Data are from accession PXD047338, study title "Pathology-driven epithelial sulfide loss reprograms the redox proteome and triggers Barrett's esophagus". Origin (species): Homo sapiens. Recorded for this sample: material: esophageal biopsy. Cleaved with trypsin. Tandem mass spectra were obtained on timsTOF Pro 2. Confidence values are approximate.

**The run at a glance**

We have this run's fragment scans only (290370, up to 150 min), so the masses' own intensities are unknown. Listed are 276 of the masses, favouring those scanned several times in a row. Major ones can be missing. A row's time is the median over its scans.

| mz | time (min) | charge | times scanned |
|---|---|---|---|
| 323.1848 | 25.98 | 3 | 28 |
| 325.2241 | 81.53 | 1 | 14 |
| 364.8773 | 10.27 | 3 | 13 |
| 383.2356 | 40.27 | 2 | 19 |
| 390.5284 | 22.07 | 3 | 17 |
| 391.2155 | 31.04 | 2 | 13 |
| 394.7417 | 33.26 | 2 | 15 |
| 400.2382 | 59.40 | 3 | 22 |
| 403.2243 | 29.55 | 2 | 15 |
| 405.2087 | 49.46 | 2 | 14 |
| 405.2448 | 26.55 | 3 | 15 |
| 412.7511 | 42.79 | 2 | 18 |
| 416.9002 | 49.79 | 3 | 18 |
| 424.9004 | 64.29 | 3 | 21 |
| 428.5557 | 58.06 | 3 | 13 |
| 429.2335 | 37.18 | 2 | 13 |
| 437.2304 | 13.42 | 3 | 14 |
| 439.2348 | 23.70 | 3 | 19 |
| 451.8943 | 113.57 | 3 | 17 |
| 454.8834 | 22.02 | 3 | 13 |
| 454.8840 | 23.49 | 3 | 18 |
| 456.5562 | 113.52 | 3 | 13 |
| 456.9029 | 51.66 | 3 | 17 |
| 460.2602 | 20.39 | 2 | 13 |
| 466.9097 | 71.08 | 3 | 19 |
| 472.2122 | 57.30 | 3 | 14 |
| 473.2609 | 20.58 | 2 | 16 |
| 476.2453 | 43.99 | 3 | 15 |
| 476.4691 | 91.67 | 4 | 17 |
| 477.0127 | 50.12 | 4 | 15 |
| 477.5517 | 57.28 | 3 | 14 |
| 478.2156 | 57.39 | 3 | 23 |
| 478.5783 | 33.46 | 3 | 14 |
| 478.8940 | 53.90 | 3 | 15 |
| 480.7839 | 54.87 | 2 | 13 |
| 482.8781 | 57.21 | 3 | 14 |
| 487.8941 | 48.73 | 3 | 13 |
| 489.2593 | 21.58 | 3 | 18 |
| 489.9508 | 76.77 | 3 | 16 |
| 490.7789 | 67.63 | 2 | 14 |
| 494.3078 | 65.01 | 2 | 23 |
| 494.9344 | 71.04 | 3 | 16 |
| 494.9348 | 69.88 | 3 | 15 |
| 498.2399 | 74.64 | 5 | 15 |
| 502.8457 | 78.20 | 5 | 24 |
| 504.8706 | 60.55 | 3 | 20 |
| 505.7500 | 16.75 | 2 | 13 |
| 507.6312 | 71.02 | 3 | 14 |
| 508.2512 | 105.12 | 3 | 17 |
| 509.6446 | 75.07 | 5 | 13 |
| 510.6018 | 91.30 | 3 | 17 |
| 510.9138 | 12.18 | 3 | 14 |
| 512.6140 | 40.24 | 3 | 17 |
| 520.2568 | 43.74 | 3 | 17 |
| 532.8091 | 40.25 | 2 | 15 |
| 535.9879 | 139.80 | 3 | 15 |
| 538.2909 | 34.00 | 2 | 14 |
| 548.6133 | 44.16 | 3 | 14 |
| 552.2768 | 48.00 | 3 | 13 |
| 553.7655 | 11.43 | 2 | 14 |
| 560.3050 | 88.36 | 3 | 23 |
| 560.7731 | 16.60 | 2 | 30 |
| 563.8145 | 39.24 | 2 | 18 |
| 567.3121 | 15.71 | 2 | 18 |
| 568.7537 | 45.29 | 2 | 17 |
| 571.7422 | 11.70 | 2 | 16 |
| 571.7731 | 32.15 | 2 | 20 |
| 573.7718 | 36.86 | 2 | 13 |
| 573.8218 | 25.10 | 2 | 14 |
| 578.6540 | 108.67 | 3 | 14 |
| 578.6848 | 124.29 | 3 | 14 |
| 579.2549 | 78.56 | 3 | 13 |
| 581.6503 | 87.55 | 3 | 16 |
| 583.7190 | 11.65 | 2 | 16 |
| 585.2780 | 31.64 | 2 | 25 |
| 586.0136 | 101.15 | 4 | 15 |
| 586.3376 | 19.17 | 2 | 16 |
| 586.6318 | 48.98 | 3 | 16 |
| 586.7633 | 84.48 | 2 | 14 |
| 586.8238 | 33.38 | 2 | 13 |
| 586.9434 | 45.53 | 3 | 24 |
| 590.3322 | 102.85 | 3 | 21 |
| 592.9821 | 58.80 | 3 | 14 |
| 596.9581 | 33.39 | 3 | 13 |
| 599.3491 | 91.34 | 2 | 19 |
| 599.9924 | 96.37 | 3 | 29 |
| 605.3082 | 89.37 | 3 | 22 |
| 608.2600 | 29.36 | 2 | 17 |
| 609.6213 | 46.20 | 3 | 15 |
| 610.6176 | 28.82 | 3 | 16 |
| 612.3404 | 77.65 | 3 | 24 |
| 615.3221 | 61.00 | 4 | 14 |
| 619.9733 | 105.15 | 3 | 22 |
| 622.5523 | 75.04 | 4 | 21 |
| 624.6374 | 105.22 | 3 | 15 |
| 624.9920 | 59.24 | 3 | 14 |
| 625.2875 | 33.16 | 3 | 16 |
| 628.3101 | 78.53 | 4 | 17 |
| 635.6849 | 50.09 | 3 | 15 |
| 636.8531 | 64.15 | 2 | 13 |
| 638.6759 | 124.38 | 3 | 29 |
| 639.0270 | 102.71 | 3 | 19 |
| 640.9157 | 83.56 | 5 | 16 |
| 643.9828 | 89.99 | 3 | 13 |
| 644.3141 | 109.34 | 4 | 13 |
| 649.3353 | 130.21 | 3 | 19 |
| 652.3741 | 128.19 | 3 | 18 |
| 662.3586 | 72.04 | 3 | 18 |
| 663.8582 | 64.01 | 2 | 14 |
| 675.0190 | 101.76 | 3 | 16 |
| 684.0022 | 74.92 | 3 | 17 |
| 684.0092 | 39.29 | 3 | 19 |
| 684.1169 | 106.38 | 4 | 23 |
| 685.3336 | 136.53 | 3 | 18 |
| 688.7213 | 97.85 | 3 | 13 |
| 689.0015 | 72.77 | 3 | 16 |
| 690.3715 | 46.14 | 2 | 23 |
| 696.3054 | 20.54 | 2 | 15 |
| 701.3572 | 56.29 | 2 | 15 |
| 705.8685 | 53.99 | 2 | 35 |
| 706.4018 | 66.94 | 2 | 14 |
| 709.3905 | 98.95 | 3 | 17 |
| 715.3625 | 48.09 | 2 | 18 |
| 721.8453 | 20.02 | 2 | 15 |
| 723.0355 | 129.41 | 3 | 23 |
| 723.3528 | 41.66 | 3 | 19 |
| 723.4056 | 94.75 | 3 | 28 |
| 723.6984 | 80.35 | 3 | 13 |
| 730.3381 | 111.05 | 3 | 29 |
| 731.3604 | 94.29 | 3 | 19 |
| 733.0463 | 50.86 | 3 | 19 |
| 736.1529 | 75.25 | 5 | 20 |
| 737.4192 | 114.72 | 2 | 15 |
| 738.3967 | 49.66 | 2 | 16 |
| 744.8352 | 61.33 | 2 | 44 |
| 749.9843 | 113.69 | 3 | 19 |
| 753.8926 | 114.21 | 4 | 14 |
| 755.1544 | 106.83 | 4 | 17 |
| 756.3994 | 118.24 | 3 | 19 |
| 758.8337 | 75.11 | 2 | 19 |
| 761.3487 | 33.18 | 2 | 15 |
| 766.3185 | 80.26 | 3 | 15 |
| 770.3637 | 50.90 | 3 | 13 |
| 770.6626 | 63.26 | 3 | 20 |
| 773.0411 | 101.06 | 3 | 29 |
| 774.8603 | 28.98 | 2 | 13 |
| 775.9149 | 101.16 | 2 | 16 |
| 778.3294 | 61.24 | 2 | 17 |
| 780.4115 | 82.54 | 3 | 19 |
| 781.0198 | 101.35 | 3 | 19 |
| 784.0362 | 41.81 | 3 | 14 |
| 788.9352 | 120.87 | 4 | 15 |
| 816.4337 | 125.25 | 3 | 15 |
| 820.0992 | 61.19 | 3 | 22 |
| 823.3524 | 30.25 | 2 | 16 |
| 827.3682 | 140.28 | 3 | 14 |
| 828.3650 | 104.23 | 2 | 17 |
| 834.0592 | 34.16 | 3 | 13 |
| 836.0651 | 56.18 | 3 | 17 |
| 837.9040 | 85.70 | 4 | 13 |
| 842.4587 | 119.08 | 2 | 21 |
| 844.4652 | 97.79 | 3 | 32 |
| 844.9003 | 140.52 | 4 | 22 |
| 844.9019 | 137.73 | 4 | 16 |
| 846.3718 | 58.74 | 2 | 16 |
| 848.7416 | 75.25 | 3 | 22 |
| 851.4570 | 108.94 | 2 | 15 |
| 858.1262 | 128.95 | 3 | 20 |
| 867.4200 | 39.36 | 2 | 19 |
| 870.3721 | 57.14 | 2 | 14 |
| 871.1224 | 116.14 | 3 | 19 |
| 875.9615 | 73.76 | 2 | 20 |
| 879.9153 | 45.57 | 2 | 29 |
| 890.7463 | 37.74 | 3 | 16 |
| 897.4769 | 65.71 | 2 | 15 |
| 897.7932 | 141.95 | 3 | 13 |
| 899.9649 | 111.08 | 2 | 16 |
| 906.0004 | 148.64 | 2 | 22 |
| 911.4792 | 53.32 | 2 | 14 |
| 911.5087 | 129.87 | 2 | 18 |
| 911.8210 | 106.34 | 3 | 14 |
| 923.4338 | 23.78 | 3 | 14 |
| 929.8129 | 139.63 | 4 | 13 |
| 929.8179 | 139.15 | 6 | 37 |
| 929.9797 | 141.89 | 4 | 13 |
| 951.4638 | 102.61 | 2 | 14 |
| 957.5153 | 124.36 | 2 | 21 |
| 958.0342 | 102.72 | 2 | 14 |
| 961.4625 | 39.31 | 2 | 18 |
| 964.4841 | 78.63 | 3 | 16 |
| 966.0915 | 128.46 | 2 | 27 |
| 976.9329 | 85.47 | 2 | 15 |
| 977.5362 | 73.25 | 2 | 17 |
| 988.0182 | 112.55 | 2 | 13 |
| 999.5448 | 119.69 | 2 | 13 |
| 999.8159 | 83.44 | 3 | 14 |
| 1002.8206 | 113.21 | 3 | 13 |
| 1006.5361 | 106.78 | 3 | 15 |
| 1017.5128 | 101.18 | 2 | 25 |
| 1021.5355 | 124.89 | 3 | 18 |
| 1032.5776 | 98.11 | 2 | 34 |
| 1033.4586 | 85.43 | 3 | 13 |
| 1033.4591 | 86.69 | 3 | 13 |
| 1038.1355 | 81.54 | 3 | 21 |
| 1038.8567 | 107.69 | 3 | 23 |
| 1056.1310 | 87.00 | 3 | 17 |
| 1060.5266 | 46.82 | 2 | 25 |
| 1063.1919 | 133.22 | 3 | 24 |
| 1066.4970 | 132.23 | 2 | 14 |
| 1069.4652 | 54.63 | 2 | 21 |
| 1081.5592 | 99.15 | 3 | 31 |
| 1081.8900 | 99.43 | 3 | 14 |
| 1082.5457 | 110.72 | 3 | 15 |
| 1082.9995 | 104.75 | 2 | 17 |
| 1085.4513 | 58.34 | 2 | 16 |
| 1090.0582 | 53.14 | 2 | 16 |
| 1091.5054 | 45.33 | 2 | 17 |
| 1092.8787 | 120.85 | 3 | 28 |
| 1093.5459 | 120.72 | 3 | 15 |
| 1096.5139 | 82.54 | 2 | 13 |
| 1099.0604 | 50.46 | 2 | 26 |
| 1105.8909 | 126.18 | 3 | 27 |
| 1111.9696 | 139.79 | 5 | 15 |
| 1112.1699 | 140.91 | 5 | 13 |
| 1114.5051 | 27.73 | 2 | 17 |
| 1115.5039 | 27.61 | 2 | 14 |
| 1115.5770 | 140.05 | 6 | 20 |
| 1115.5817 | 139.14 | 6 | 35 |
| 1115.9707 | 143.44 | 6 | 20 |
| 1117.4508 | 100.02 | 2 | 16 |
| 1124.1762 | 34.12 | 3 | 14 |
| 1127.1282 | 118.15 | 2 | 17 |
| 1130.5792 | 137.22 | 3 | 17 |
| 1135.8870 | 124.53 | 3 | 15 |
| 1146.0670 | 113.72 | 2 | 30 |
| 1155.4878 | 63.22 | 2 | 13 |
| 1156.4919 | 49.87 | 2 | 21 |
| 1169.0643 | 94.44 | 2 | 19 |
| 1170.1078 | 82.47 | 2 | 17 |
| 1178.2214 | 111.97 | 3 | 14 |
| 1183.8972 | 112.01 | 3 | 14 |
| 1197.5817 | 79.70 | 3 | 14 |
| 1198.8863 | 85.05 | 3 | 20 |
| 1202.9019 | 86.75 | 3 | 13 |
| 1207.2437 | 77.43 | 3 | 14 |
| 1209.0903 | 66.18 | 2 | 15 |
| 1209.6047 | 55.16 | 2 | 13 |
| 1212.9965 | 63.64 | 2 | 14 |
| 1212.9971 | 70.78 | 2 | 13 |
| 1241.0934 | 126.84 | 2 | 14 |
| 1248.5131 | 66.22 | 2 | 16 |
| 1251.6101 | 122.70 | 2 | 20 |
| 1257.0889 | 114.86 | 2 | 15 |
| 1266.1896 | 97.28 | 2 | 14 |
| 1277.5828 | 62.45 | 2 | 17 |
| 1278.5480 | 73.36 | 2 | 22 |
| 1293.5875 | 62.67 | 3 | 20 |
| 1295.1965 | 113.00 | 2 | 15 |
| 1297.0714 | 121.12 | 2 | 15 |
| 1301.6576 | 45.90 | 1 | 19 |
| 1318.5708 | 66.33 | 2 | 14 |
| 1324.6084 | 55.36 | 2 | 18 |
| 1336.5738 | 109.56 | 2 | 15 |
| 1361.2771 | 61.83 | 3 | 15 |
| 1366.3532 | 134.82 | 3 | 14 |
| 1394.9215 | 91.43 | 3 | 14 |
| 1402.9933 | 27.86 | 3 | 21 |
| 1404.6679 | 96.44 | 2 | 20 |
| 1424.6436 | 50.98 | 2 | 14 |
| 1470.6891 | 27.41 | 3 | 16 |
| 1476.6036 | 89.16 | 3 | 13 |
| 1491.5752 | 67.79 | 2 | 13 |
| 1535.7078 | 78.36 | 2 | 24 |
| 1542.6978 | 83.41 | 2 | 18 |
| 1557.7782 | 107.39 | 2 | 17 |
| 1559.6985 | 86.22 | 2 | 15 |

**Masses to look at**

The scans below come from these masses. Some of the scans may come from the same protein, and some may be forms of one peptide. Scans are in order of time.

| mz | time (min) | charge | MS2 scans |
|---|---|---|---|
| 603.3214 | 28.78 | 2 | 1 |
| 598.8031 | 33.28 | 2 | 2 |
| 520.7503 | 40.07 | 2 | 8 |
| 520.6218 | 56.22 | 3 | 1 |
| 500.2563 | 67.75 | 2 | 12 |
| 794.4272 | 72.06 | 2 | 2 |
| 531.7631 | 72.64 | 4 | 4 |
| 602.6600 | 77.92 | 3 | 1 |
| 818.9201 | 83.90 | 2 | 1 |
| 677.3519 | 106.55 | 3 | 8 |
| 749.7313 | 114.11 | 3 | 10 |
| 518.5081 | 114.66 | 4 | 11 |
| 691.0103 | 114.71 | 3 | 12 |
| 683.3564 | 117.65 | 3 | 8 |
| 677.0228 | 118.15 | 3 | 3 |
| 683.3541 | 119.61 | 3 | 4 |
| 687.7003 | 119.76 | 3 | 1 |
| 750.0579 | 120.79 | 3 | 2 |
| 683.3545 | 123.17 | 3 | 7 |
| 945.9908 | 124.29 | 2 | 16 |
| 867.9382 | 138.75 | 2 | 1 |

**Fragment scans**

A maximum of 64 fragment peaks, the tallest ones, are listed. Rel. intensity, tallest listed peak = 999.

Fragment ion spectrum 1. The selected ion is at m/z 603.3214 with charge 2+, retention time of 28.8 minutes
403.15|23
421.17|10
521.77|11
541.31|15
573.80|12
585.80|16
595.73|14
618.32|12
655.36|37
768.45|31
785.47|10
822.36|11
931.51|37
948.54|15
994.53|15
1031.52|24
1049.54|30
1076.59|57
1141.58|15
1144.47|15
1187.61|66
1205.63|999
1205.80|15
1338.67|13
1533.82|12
Assigned peaks: y6 = 785.47 | y7 +Y = 948.54 | y8 +Q = 1076.59 | b3 +EQY = 421.17 | b8 = 1031.52 | y4-17 = 541.31 | y5-17 = 655.36 | y6-17 = 768.45 | y7-17 = 931.51 | b3-18 = 403.15 | prec = 1205.63
Possible sequences:
1. EQYINNLRR (near certain)

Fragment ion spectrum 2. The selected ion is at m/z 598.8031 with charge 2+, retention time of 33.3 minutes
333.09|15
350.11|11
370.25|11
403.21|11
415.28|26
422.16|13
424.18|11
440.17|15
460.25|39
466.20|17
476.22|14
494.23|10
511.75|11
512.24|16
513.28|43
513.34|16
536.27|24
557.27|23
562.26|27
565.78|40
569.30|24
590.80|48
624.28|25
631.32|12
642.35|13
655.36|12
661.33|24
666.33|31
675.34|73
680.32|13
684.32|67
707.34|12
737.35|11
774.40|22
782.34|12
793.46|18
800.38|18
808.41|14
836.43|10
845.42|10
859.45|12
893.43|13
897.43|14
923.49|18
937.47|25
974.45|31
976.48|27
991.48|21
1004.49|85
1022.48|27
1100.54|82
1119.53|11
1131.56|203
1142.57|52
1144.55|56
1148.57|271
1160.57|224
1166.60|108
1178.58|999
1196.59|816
Assigned peaks: no ion series assigned
Possible sequences: not identified

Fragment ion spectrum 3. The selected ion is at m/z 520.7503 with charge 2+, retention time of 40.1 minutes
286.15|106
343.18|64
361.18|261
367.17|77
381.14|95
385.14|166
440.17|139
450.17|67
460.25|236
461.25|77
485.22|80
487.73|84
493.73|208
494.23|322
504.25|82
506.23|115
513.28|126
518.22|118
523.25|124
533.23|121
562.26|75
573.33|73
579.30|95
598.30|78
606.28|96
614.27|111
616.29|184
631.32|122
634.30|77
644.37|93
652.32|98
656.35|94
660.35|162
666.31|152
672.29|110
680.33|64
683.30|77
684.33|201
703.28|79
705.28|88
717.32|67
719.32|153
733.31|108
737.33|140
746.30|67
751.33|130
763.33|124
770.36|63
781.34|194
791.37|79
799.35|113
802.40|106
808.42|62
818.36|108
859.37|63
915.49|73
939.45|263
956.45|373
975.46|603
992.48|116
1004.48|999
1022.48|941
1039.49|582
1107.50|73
Assigned peaks: y3 +GER = 361.18 | y4 +V = 460.25 | y5 +I = 573.33 | y6 +S = 660.35 | y7 +D[+23.9581] = 799.35 | b3 +QLD[+23.9581] = 381.14 | b6 +SIV = 680.33 | b7 +G = 737.33 | y2-18 = 286.15 | y3-18 = 343.18 | y7-18 = 781.34 | b7-18 = 719.32
Possible sequences:
1. QLDSIVGER plus an aluminium ion in place of three protons (+23.958 Da), site not determined (very likely)

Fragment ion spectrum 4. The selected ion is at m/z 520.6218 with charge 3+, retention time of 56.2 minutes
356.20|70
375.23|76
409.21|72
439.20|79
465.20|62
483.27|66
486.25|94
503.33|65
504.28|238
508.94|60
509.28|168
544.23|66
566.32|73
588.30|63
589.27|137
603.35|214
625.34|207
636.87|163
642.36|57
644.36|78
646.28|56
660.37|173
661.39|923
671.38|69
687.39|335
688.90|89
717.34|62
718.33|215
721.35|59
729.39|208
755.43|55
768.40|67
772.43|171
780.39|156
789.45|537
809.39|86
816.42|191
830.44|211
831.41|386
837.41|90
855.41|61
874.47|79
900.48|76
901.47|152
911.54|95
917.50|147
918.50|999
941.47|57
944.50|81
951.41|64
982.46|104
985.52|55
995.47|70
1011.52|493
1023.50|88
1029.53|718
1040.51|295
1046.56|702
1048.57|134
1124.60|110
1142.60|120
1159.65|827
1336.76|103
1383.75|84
Assigned peaks: y3 +TVR = 375.23 | y4 +K = 503.33 | y6 +GT = 661.39 | y7 +Q = 789.45 | y8 +E = 918.50 | y9 +Q = 1046.56 | y10 +L = 1159.65 | y11^2 +L = 636.87 | y12^2 +T = 687.39 | b5 = 642.36 | y6-17 = 644.36 | y7-17 = 772.43 | y8-18 = 900.48 | y8-17 = 901.47 | y9-17 = 1029.53 | y10-17 = 1142.60 | b5-17 = 625.34 | b9-17 = 1040.51
Possible sequences:
1. WTLLQEQGTKTVR (near certain)

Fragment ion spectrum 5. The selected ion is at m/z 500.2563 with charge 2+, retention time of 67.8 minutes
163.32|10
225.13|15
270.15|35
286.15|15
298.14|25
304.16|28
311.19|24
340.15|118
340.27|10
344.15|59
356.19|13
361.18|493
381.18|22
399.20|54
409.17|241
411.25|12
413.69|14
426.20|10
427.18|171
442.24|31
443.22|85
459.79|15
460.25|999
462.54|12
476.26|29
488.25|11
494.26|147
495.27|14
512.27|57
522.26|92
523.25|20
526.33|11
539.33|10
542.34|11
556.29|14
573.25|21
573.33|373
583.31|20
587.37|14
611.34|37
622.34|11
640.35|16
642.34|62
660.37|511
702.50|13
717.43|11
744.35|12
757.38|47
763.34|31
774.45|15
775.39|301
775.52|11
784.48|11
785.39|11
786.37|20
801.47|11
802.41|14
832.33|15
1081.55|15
Compared with scan 3, this peptide measures about 40.99 Da lighter. Recurring here: that scan's y3, y4, y5 and y6. Moved by the same mass: that scan's b3 to 340.15.
Assigned peaks: y2 +ER = 304.16 | y3 +G = 361.18 | y4 +V = 460.25 | y5 +I = 573.33 | y6 +S = 660.37 | y7 +D = 775.39 | b3 +[-17.0265]-QLD = 340.15 | b4 +S = 427.18 | y2-18 = 286.15 | y3-17 = 344.15 | y4-18 = 442.24 | y4-17 = 443.22 | y7-18 = 757.38 | b4-18 = 409.17 | b5-18 = 522.26
Possible sequences:
1. [-17.0265]-QLDSIVGER (near certain)

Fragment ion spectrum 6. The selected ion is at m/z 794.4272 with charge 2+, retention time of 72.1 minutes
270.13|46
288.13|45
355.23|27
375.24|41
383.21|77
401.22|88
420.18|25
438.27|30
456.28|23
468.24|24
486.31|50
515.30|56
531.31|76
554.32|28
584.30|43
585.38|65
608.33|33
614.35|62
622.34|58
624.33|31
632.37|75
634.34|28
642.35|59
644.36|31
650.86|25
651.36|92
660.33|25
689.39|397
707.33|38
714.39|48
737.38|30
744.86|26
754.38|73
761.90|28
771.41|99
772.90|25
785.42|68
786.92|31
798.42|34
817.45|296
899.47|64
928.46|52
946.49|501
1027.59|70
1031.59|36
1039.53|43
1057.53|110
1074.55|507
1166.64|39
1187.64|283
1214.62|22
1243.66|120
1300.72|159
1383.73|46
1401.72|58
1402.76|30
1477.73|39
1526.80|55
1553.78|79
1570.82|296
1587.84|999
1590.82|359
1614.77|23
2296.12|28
Relative to scan 4, this peptide measures about 28.00 Da heavier. The peaks in common include that scan's b5 and y3. Shifted by that mass: scan 4's y4 to 531.31, y6 to 689.39, y7 to 817.45, y8 to 946.49, y9 to 1074.55.
Assigned peaks: y3 +TVR = 375.24 | y4 +K[+27.9949] = 531.31 | y5 +T = 632.37 | y6 +G = 689.39 | y7 +Q = 817.45 | y8 +E = 946.49 | y9 +Q = 1074.55 | y10 +L = 1187.64 | y11 +L = 1300.72 | y11^2 = 650.86 | b2 +WT = 288.13 | b3 +L = 401.22 | b5 +LQ = 642.35 | b6 +E = 771.41 | b7 +Q = 899.47 | b9 +GT = 1057.53 | y5-18 = 614.35 | y12-18 = 1383.73 | b2-18 = 270.13 | b3-18 = 383.21 | b6-17 = 754.38 | b9-18 = 1039.53 | prec-18^2 = 785.42 | prec = 1587.84 | int TLLQ = 456.28
Possible sequences:
1. WTLLQEQGTK[+27.9949]TVR (very likely)

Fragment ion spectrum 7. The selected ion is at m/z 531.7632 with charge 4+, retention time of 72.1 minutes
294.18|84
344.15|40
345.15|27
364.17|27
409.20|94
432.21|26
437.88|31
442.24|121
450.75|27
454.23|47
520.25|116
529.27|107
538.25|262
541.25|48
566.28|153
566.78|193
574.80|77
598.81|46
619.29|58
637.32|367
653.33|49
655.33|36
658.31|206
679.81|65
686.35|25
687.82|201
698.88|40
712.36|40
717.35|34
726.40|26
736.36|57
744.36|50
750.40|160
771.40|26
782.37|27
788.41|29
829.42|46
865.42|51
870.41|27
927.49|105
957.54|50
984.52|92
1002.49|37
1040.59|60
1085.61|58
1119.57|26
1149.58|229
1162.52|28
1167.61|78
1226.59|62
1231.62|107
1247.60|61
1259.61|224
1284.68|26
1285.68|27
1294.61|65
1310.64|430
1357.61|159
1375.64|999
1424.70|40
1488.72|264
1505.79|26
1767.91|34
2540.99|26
Assigned peaks: y2 +FK = 294.18 | y3 +D = 409.20 | y4 +E = 538.25 | y5 +V = 637.32 | y6 +L = 750.40 | y7 +D = 865.42 | b4 = 442.24 | b5 +S = 529.27 | b6 +E = 658.31 | b7 +L = 771.40 | b8 +R = 927.49 | b9 +G = 984.52 | b10^2 +M[+15.9949] = 566.28 | b11 +Q = 1259.61 | b12^2 +D = 687.82 | b13^2 +L = 744.36 | b12-64 = 1310.64 | b12-17 = 1357.61 | a11 = 1231.62 | b10^2+i = 566.78
Possible sequences:
1. GRLDSELRGM[+15.9949]QDLVEDFK (near certain)

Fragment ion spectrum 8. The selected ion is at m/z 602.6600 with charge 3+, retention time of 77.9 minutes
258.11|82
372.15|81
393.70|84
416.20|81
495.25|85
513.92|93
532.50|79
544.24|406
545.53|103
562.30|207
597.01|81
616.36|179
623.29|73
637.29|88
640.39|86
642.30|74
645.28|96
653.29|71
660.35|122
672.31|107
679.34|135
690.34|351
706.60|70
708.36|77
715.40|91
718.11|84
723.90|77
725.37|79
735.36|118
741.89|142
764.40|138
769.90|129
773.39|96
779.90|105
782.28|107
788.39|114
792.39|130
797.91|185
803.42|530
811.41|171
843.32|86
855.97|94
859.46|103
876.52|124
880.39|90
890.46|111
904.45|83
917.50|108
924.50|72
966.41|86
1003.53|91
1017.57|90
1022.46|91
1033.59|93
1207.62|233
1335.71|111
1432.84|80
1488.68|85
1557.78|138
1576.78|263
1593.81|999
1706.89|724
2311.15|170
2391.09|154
Assigned peaks: y6 = 690.34 | y7 +L = 803.42 | y9 +TL = 1017.57 | y13 = 1593.81 | y14 +L = 1706.89 | b7 = 890.46 | b8 +L = 1003.53 | b13^2 = 779.90 | y7-17^2 = 393.70 | y13-17 = 1576.78 | y13-18^2 = 788.39
Possible sequences:
1. VLETKW[+31.9898]TLLQEQGTK (very likely)

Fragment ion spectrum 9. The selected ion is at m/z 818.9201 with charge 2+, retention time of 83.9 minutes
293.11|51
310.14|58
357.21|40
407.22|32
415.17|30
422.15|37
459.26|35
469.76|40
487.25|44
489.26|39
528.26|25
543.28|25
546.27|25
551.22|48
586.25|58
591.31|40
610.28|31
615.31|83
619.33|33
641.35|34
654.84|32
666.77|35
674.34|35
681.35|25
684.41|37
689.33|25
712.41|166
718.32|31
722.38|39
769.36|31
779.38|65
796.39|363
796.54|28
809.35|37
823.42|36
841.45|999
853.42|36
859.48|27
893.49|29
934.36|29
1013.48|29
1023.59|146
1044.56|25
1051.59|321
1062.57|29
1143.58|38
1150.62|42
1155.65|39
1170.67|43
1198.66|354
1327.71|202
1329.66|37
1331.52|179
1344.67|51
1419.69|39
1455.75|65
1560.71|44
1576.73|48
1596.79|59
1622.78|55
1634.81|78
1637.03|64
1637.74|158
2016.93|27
Assigned peaks: y2 +QY = 310.14 | y4 +FE = 586.25 | y6 +PL = 796.39 | b6 = 712.41 | b7 +E = 841.45 | b8^2 +P = 469.76 | b9 +L = 1051.59 | b10 +F = 1198.66 | b11 +E = 1327.71 | b12 +Q = 1455.75 | y2-17 = 293.11 | y3-17 = 422.15 | y11-17 = 1419.69 | b10-17^2 = 591.31 | a6 = 684.41 | a9 = 1023.59 | a10 = 1170.67 | int EPLF = 487.25 | int PLFEQ = 615.31
Possible sequences:
1. TVRQNLEPLFEQY (near certain)

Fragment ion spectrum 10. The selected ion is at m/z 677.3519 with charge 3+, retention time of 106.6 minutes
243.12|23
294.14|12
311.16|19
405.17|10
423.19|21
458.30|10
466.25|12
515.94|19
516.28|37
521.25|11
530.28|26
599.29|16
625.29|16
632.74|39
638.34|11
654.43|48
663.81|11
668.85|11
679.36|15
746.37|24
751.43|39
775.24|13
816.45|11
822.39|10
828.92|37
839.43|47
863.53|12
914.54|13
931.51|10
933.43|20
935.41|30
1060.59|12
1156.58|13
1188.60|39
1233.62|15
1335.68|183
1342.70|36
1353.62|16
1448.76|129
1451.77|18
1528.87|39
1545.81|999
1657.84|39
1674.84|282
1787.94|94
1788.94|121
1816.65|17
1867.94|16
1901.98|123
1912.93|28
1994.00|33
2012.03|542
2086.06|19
Assigned peaks: y7 = 931.51 | y8^2 +Q = 530.28 | y9 +E = 1188.60 | y10 +F = 1335.68 | y11 +L = 1448.76 | y12 +P = 1545.81 | y13 +E = 1674.84 | y14 +L = 1787.94 | y15 +N = 1901.98 | y5-17 = 638.34 | y6-17 = 751.43 | y13-17 = 1657.84 | y13-18^2 = 828.92 | int FEQ = 405.17 | y14+i = 1788.94
Possible sequences:
1. QNLEPLFEQYINN[-17.0265]LRR (long shot)
2. QNLEPLFEQYIN[-17.0265]NLRR (long shot)

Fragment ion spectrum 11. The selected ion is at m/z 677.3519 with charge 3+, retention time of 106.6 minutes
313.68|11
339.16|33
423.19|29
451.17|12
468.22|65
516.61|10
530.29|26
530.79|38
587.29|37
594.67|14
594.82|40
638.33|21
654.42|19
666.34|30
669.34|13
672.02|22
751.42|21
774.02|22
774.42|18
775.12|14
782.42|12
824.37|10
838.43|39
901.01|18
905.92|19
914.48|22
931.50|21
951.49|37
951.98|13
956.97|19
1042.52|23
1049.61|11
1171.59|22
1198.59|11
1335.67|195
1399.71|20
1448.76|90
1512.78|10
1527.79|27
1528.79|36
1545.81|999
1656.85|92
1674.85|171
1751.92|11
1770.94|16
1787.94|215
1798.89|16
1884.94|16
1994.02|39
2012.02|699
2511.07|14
Assigned peaks: y7 = 931.50 | y8^2 +Q = 530.29 | y9^2 +E = 594.82 | y10 +F = 1335.67 | y11 +L = 1448.76 | y12 +P = 1545.81 | y13 +E = 1674.85 | y14 +L = 1787.94 | y15^2 +N = 951.49 | y5-17 = 638.33 | y6-17 = 751.42 | y7-17 = 914.48 | y8-17 = 1042.52 | y9-17 = 1171.59 | y12-18 = 1527.79 | y12-17 = 1528.79 | y13-18 = 1656.85 | y14-17 = 1770.94 | y15-17 = 1884.94 | b3-17 = 339.16
Possible sequences:
1. QNLEPLFEQYIN[-17.0265]NLRR (long shot)
2. QNLEPLFEQYINN[-17.0265]LRR (long shot)

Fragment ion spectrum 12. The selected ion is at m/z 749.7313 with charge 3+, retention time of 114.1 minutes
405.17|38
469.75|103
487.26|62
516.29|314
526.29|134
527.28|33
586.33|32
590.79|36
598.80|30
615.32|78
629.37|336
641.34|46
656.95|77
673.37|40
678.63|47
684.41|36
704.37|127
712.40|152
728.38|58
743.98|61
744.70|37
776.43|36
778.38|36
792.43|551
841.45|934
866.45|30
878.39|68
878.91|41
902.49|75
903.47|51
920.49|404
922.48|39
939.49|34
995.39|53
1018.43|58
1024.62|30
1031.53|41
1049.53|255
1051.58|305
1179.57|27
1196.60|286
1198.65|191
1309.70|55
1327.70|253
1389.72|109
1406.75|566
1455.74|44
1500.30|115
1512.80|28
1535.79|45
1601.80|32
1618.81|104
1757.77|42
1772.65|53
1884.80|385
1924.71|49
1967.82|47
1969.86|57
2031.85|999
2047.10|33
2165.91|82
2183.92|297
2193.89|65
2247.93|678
Compared with scan 9, this peptide measures about 610.35 Da heavier. Recurring here: that scan's b6, b7, b8^2, b9, b10, b11 and b12. Shifted by that mass: scan 9's y2 to 920.49 (y7 here), y4 to 1196.60 (y9 here), y6 to 1406.75 (y11 here).
Assigned peaks: y4 = 516.29 | y5 +I = 629.37 | y6 +Y = 792.43 | y7 +Q = 920.49 | y8 +E = 1049.53 | y9 +F = 1196.60 | y9^2 = 598.80 | y10 +L = 1309.70 | y11 +P = 1406.75 | y12 +E = 1535.79 | b6 = 712.40 | b7 +E = 841.45 | b8^2 +P = 469.75 | b9 +L = 1051.58 | b9^2 = 526.29 | b10 +F = 1198.65 | b11 +E = 1327.70 | b12 +Q = 1455.74 | b12^2 = 728.38 | b13 +Y = 1618.81 | b14^2 +I = 866.45 | y7-17 = 903.47 | y8-18 = 1031.53 | y9-17 = 1179.57 | y11-17 = 1389.72 | b13-17 = 1601.80
Possible sequences:
1. TVRQNLEPLFEQYINNLR (near certain)

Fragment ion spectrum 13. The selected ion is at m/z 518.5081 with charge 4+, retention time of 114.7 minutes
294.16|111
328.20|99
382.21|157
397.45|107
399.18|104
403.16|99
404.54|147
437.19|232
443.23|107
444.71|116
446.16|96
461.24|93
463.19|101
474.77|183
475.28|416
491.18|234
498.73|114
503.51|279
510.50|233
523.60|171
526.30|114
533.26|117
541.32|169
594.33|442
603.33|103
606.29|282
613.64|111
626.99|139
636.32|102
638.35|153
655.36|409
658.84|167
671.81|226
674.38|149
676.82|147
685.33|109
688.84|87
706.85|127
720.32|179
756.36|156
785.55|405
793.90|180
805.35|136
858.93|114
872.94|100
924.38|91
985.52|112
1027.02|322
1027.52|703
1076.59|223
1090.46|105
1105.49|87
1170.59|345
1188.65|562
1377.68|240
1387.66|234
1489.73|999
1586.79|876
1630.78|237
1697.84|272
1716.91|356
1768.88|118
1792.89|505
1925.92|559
Assigned peaks: no ion series assigned
Possible sequences: unknown

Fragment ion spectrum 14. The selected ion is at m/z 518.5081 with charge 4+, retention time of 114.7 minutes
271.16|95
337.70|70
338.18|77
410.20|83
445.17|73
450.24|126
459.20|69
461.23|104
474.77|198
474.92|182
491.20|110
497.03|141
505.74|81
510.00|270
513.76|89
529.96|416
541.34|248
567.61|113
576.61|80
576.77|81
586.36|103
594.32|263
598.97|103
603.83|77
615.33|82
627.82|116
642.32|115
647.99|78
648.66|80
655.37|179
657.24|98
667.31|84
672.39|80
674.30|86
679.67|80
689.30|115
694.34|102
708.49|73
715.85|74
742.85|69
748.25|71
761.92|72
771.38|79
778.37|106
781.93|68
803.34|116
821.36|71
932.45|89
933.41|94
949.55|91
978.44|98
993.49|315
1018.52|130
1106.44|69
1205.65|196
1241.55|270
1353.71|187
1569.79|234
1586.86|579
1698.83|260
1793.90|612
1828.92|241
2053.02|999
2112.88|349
Assigned peaks: y5 = 672.39 | y7^2 +YI = 474.77 | y9 +EQ = 1205.65 | y12^2 +PLF = 781.93 | y14 +LE[+23.9581] = 1828.92 | y4-17^2 = 271.16 | y5-17 = 655.37 | y9-18^2 = 594.32 | y13-17 = 1698.83 | b3-18 = 338.18
Possible sequences:
1. QNLEPLFEQYINNLRR and an aluminium ion in place of three protons (+23.958 Da), position not fixed by the fragments (long shot)

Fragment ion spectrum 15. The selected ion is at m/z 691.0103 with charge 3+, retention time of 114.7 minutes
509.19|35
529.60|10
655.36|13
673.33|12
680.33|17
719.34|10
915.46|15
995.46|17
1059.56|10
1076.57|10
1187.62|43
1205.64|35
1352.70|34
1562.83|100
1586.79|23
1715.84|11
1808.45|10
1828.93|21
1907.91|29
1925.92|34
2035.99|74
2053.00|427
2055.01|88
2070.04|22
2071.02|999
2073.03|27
Assigned peaks: y9 = 1205.64 | y10 +F = 1352.70 | y12 +PL = 1562.83 | y13 +E[+23.9581] = 1715.84 | y14 +L = 1828.93 | b4 = 509.19 | b6 +PL = 719.34 | b8 +FE = 995.46 | y5-17 = 655.36 | y8-17 = 1059.56 | y9-18 = 1187.62 | y15-17 = 1925.92 | prec = 2071.02
Possible sequences:
1. QNLEPLFEQYINNLRR with an aluminium ion in place of three protons (+23.958 Da) (unlocalised) (toss-up)

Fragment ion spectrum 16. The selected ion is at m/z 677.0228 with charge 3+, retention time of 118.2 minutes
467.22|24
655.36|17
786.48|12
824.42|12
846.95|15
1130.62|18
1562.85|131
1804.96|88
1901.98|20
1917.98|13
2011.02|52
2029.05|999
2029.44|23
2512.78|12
Assigned peaks: y12 = 1562.85 | b4 = 467.22 | b7 +PLF = 824.42 | y5-17 = 655.36 | prec = 2029.05
Possible sequences:
1. QNLE[-18.0106]PLFEQYINNLRR (long shot)

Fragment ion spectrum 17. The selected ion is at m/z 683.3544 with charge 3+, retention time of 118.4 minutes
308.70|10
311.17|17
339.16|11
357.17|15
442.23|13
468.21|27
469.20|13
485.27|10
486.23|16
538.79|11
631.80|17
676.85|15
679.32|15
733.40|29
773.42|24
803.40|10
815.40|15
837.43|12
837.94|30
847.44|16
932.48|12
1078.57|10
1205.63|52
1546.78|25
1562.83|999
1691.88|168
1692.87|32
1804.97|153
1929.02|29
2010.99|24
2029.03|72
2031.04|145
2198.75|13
Assigned peaks: y8^2 = 538.79 | y9 +E = 1205.63 | y10^2 +F = 676.85 | y11^2 +L = 733.40 | y12 +P = 1562.83 | y13 +E = 1691.88 | y14 +L = 1804.97 | b3 +QN[+0.9840]L = 357.17 | b4 +E = 486.23 | y12-17^2 = 773.42 | y13-18^2 = 837.43 | y13-17^2 = 837.94 | b3-18 = 339.16 | b4-18 = 468.21 | b4-17 = 469.20 | b6-17 = 679.32
Possible sequences:
1. QN[+0.9840]LEPLFEQYINNLRR (likely)
2. Q[+0.9840]NLEPLFEQYINNLRR (long shot)

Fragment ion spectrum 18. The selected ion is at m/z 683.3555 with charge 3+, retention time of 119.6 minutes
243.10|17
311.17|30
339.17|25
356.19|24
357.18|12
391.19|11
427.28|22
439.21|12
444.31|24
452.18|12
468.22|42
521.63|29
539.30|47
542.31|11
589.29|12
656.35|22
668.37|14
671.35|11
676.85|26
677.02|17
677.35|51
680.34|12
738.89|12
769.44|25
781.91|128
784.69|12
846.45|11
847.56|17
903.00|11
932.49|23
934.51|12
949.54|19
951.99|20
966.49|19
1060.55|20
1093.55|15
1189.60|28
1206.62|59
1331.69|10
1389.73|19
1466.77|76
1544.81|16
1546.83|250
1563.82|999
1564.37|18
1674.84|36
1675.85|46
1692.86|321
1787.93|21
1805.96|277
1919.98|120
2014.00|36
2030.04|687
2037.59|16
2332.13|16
Assigned peaks: y3 +LRR = 444.31 | y7 = 949.54 | y8^2 +Q = 539.30 | y9 +E = 1206.62 | y10^2 +F = 677.35 | y11 +L = 1466.77 | y12 +P = 1563.82 | y13 +E = 1692.86 | y14 +L = 1805.96 | y15 +N = 1919.98 | b2 +QN = 243.10 | b3 +L = 356.19 | y3-17 = 427.28 | y4-17 = 542.31 | y5-17 = 656.35 | y6-17 = 769.44 | y7-17 = 932.49 | y8-17 = 1060.55 | y9-17 = 1189.60 | y13-18 = 1674.84 | y13-17 = 1675.85 | y14-18 = 1787.93 | y15-17^2 = 951.99 | b4-17 = 468.22
Possible sequences:
1. QNLEPLFEQYINN[+0.9840]LRR (very likely)
2. QNLEPLFEQYIN[+0.9840]NLRR (long shot)

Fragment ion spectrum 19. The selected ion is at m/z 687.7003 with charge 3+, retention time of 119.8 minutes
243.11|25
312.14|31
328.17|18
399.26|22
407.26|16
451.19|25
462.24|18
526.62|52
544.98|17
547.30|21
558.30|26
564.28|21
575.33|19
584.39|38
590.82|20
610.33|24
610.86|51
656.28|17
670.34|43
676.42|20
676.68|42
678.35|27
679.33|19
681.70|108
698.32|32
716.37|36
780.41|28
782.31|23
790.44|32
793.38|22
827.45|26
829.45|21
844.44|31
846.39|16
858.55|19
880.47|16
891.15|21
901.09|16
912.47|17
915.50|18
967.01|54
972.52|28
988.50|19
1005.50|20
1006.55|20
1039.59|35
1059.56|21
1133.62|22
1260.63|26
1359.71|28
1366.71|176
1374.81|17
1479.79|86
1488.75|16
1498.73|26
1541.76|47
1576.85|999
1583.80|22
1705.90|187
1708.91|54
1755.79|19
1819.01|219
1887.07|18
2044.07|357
Assigned peaks: y9^2 = 610.33 | y10 +F = 1366.71 | y11 +L = 1479.79 | y12 +P = 1576.85 | y13 +E = 1705.90 | y14 +L = 1819.01 | y15^2 +N = 967.01 | b2 +QN = 243.11 | y8-17 = 1059.56 | y12-17^2 = 780.41 | y13-18^2 = 844.44 | b5-18 = 564.28 | b6-17 = 678.35 | prec-18^3 = 681.70
Possible sequences:
1. QNLEPLFE[+14.0157]QYINNLRR (long shot)

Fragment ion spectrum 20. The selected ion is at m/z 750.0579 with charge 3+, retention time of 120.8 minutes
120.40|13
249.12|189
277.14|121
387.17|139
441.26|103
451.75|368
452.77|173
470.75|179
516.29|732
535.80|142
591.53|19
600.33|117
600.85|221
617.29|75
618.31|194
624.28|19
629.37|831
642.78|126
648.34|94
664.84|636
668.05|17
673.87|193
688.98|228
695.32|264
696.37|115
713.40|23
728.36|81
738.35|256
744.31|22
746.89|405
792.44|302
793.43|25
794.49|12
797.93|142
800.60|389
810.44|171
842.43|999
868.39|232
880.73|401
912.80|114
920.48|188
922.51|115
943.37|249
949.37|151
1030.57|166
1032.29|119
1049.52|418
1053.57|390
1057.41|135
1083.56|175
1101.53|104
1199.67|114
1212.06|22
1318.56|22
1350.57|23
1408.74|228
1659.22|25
Relative to scan 12, this peptide measures about 0.98 Da heavier. Shared peaks include that scan's y4, y5, y6, y7 and y8. Shifted by that mass: scan 12's b7 to 842.43.
Assigned peaks: y4 = 516.29 | y5 +I = 629.37 | y6 +Y = 792.44 | y7 +Q = 920.48 | y8 +E = 1049.52 | b6 = 713.40 | b7 +E = 842.43 | b10^2 +PLF = 600.33 | b11^2 +E = 664.84 | b6-17 = 696.37
Possible sequences:
1. TVRQN[+0.9840]LEPLFEQYINNLR (toss-up)
2. TVRQ[+0.9840]NLEPLFEQYINNLR (long shot)

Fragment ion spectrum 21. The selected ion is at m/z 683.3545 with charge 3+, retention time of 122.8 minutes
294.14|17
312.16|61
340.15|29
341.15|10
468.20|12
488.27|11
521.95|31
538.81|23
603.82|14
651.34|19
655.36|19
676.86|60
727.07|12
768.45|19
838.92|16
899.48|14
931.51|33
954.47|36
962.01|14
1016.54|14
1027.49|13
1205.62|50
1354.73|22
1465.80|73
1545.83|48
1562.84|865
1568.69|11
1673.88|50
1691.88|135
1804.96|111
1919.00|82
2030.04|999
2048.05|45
Assigned peaks: y8^2 = 538.81 | y9 +E = 1205.62 | y10^2 +F = 676.86 | y11 +L = 1465.80 | y12 +P = 1562.84 | y13 +E = 1691.88 | y14 +L = 1804.96 | y5-17 = 655.36 | y6-17 = 768.45 | y7-17 = 931.51 | y12-17 = 1545.83 | y13-18 = 1673.88 | b3-17 = 340.15 | b4-18 = 468.20 | b8-18 = 954.47 | prec = 2048.05
Possible sequences:
1. QN[+0.9840]LEPLFEQYINNLRR (likely)
2. Q[+0.9840]NLEPLFEQYINNLRR (long shot)

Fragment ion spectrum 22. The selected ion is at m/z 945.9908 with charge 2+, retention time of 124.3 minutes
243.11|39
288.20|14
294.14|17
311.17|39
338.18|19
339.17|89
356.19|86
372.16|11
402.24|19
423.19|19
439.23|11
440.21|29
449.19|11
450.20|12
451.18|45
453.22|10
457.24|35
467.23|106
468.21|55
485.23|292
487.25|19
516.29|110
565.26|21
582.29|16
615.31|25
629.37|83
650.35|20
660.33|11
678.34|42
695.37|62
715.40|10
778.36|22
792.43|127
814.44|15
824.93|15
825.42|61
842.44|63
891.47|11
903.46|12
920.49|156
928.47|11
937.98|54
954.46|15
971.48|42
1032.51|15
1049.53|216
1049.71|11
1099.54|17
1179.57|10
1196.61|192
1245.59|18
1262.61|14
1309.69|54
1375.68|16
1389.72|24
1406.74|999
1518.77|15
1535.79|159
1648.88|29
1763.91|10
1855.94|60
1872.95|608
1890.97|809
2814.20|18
Against scan 12, the neutral mass is about 356.21 Da lighter. Recurring here: that scan's y5, y6, y7, y8, y9, y10, y11 and y12. Moved by the same mass: that scan's b6 to 356.19 (b3 here), b7 to 485.23 (b4 here), b9 to 695.37 (b6 here), b10 to 842.44 (b7 here), b11 to 971.48 (b8 here).
Assigned peaks: y2 +LR = 288.20 | y3 +N = 402.24 | y4 +N = 516.29 | y5 +I = 629.37 | y6 +Y = 792.43 | y7 +Q = 920.49 | y8 +E = 1049.53 | y9 +F = 1196.61 | y10 +L = 1309.69 | y11 +P = 1406.74 | y12 +E = 1535.79 | y13 +L = 1648.88 | y13^2 = 824.93 | b2 +QN = 243.11 | b3 +L = 356.19 | b4 +E = 485.23 | b5 +P = 582.29 | b6 +L = 695.37 | b7 +F = 842.44 | b8 +E = 971.48 | b9 +Q = 1099.54 | b10 +Y = 1262.61 | b11 +I = 1375.68 | y7-17 = 903.46 | y8-17 = 1032.51 | y9-17 = 1179.57 | y11-17 = 1389.72 | y12-17 = 1518.77 | b3-18 = 338.18 | b3-17 = 339.17 | b4-18 = 467.23 | b4-17 = 468.21 | b5-17 = 565.26 | b6-17 = 678.34 | b7-17 = 825.42 | b8-17 = 954.46 | b10-17 = 1245.59 | a4 = 457.24 | a7 = 814.44 | prec = 1890.97 | int PLFEQ = 615.31
Possible sequences:
1. QNLEPLFEQYINNLR (near certain)

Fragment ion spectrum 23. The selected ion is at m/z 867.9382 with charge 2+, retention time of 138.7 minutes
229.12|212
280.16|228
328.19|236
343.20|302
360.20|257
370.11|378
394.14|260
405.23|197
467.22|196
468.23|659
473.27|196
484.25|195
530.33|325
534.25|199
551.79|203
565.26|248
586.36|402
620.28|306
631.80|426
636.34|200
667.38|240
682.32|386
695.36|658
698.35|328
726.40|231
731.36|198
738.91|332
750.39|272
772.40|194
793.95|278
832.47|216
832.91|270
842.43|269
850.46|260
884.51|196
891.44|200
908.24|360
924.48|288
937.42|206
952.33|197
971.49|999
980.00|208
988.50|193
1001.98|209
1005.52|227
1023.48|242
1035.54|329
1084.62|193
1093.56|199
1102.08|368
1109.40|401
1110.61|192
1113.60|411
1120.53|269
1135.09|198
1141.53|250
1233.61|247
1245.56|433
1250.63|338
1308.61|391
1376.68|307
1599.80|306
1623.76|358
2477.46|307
Relative to scan 22, this peptide measures about 156.11 Da lighter. The peaks in common include that scan's b7 and b8. Shifted by that mass: that scan's y5 to 473.27 (y4 here), y6 to 636.34 (y5 here), y11 to 1250.63 (y10 here).
Assigned peaks: y4 = 473.27 | y5 +Y = 636.34 | y10 = 1250.63 | b7 = 842.43 | b8 +E = 971.49 | y2-17 = 229.12 | y8-17 = 1023.48 | y10-17 = 1233.61 | b4-18 = 467.22 | b5-17 = 565.26 | b10-17 = 1245.56 | a3 = 328.19
Possible sequences:
1. QNLEPLFEQYINNL (likely)

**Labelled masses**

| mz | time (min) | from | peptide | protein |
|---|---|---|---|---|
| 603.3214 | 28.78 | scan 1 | EQYINNLRR | KRT6A (or a close relative), a contaminant |
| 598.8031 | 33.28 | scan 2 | unlabelled | - |
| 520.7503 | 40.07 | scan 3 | QLDSIVGER and an aluminium ion in place of three protons (+23.958 Da), position not fixed by the fragments | KRT6A (or a close relative), a contaminant |
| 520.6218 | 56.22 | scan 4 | WTLLQEQGTKTVR | KRT6A (or a close relative), a contaminant |
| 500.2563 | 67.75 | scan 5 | [-17.0265]-QLDSIVGER | KRT6A (or a close relative), a contaminant |
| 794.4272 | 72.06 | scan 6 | WTLLQEQGTK[+27.9949]TVR | KRT6A (or a close relative), a contaminant |
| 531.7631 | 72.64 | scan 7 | GRLDSELRGM[+15.9949]QDLVEDFK | KRT6A (or a close relative), a contaminant |
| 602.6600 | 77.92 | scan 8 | VLETKW[+31.9898]TLLQEQGTK | KRT6A (or a close relative), a contaminant |
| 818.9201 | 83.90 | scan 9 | TVRQNLEPLFEQY | KRT6A (or a close relative), a contaminant |
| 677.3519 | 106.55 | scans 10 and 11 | QNLEPLFEQYIN[-17.0265]NLRR (only a guess) | KRT6A (or a close relative), a contaminant, if the peptide is right |
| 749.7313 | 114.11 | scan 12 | TVRQNLEPLFEQYINNLR | KRT6A (or a close relative), a contaminant |
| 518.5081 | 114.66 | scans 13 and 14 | QNLEPLFEQYINNLRR, carrying an aluminium ion in place of three protons (+23.958 Da) at an undetermined site (only a guess) | KRT6A (or a close relative), a contaminant, if the peptide is right |
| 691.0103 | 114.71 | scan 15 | QNLEPLFEQYINNLRR with an aluminium ion in place of three protons (+23.958 Da) (unlocalised) (only a guess) | KRT6A (or a close relative), a contaminant, if the peptide is right |
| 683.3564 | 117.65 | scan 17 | QN[+0.9840]LEPLFEQYINNLRR (site uncertain) | KRT6A (or a close relative), a contaminant |
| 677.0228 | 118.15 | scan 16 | QNLE[-18.0106]PLFEQYINNLRR (only a guess) | KRT6A (or a close relative), a contaminant, if the peptide is right |
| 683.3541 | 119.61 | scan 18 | QNLEPLFEQYINN[+0.9840]LRR (site uncertain) | KRT6A (or a close relative), a contaminant |
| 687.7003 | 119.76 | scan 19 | QNLEPLFE[+14.0157]QYINNLRR (only a guess) | KRT6A (or a close relative), a contaminant, if the peptide is right |
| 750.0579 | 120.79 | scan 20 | TVRQN[+0.9840]LEPLFEQYINNLR (site uncertain) | KRT6A (or a close relative), a contaminant |
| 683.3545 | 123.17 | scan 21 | QN[+0.9840]LEPLFEQYINNLRR (site uncertain) | KRT6A (or a close relative), a contaminant |
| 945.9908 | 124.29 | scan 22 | QNLEPLFEQYINNLR | KRT6A (or a close relative), a contaminant |
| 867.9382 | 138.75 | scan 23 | QNLEPLFEQYINNL (uncertain) | KRT6A (or a close relative), a contaminant, if the peptide is right |

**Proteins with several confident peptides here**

- Scans 1, 3, 4, 5, 6, 7, 8, 9, 12, 17, 18, 20, 21 and 22: 9 peptides of Keratin, type II cytoskeletal 6A (KRT6A, P02538), a common contaminant. These scans cover residues 190-250 of its 564 residues. 7 of the peptides could also come from a close relative. Scans 10, 11, 14, 15, 16, 19 and 23 may belong here too.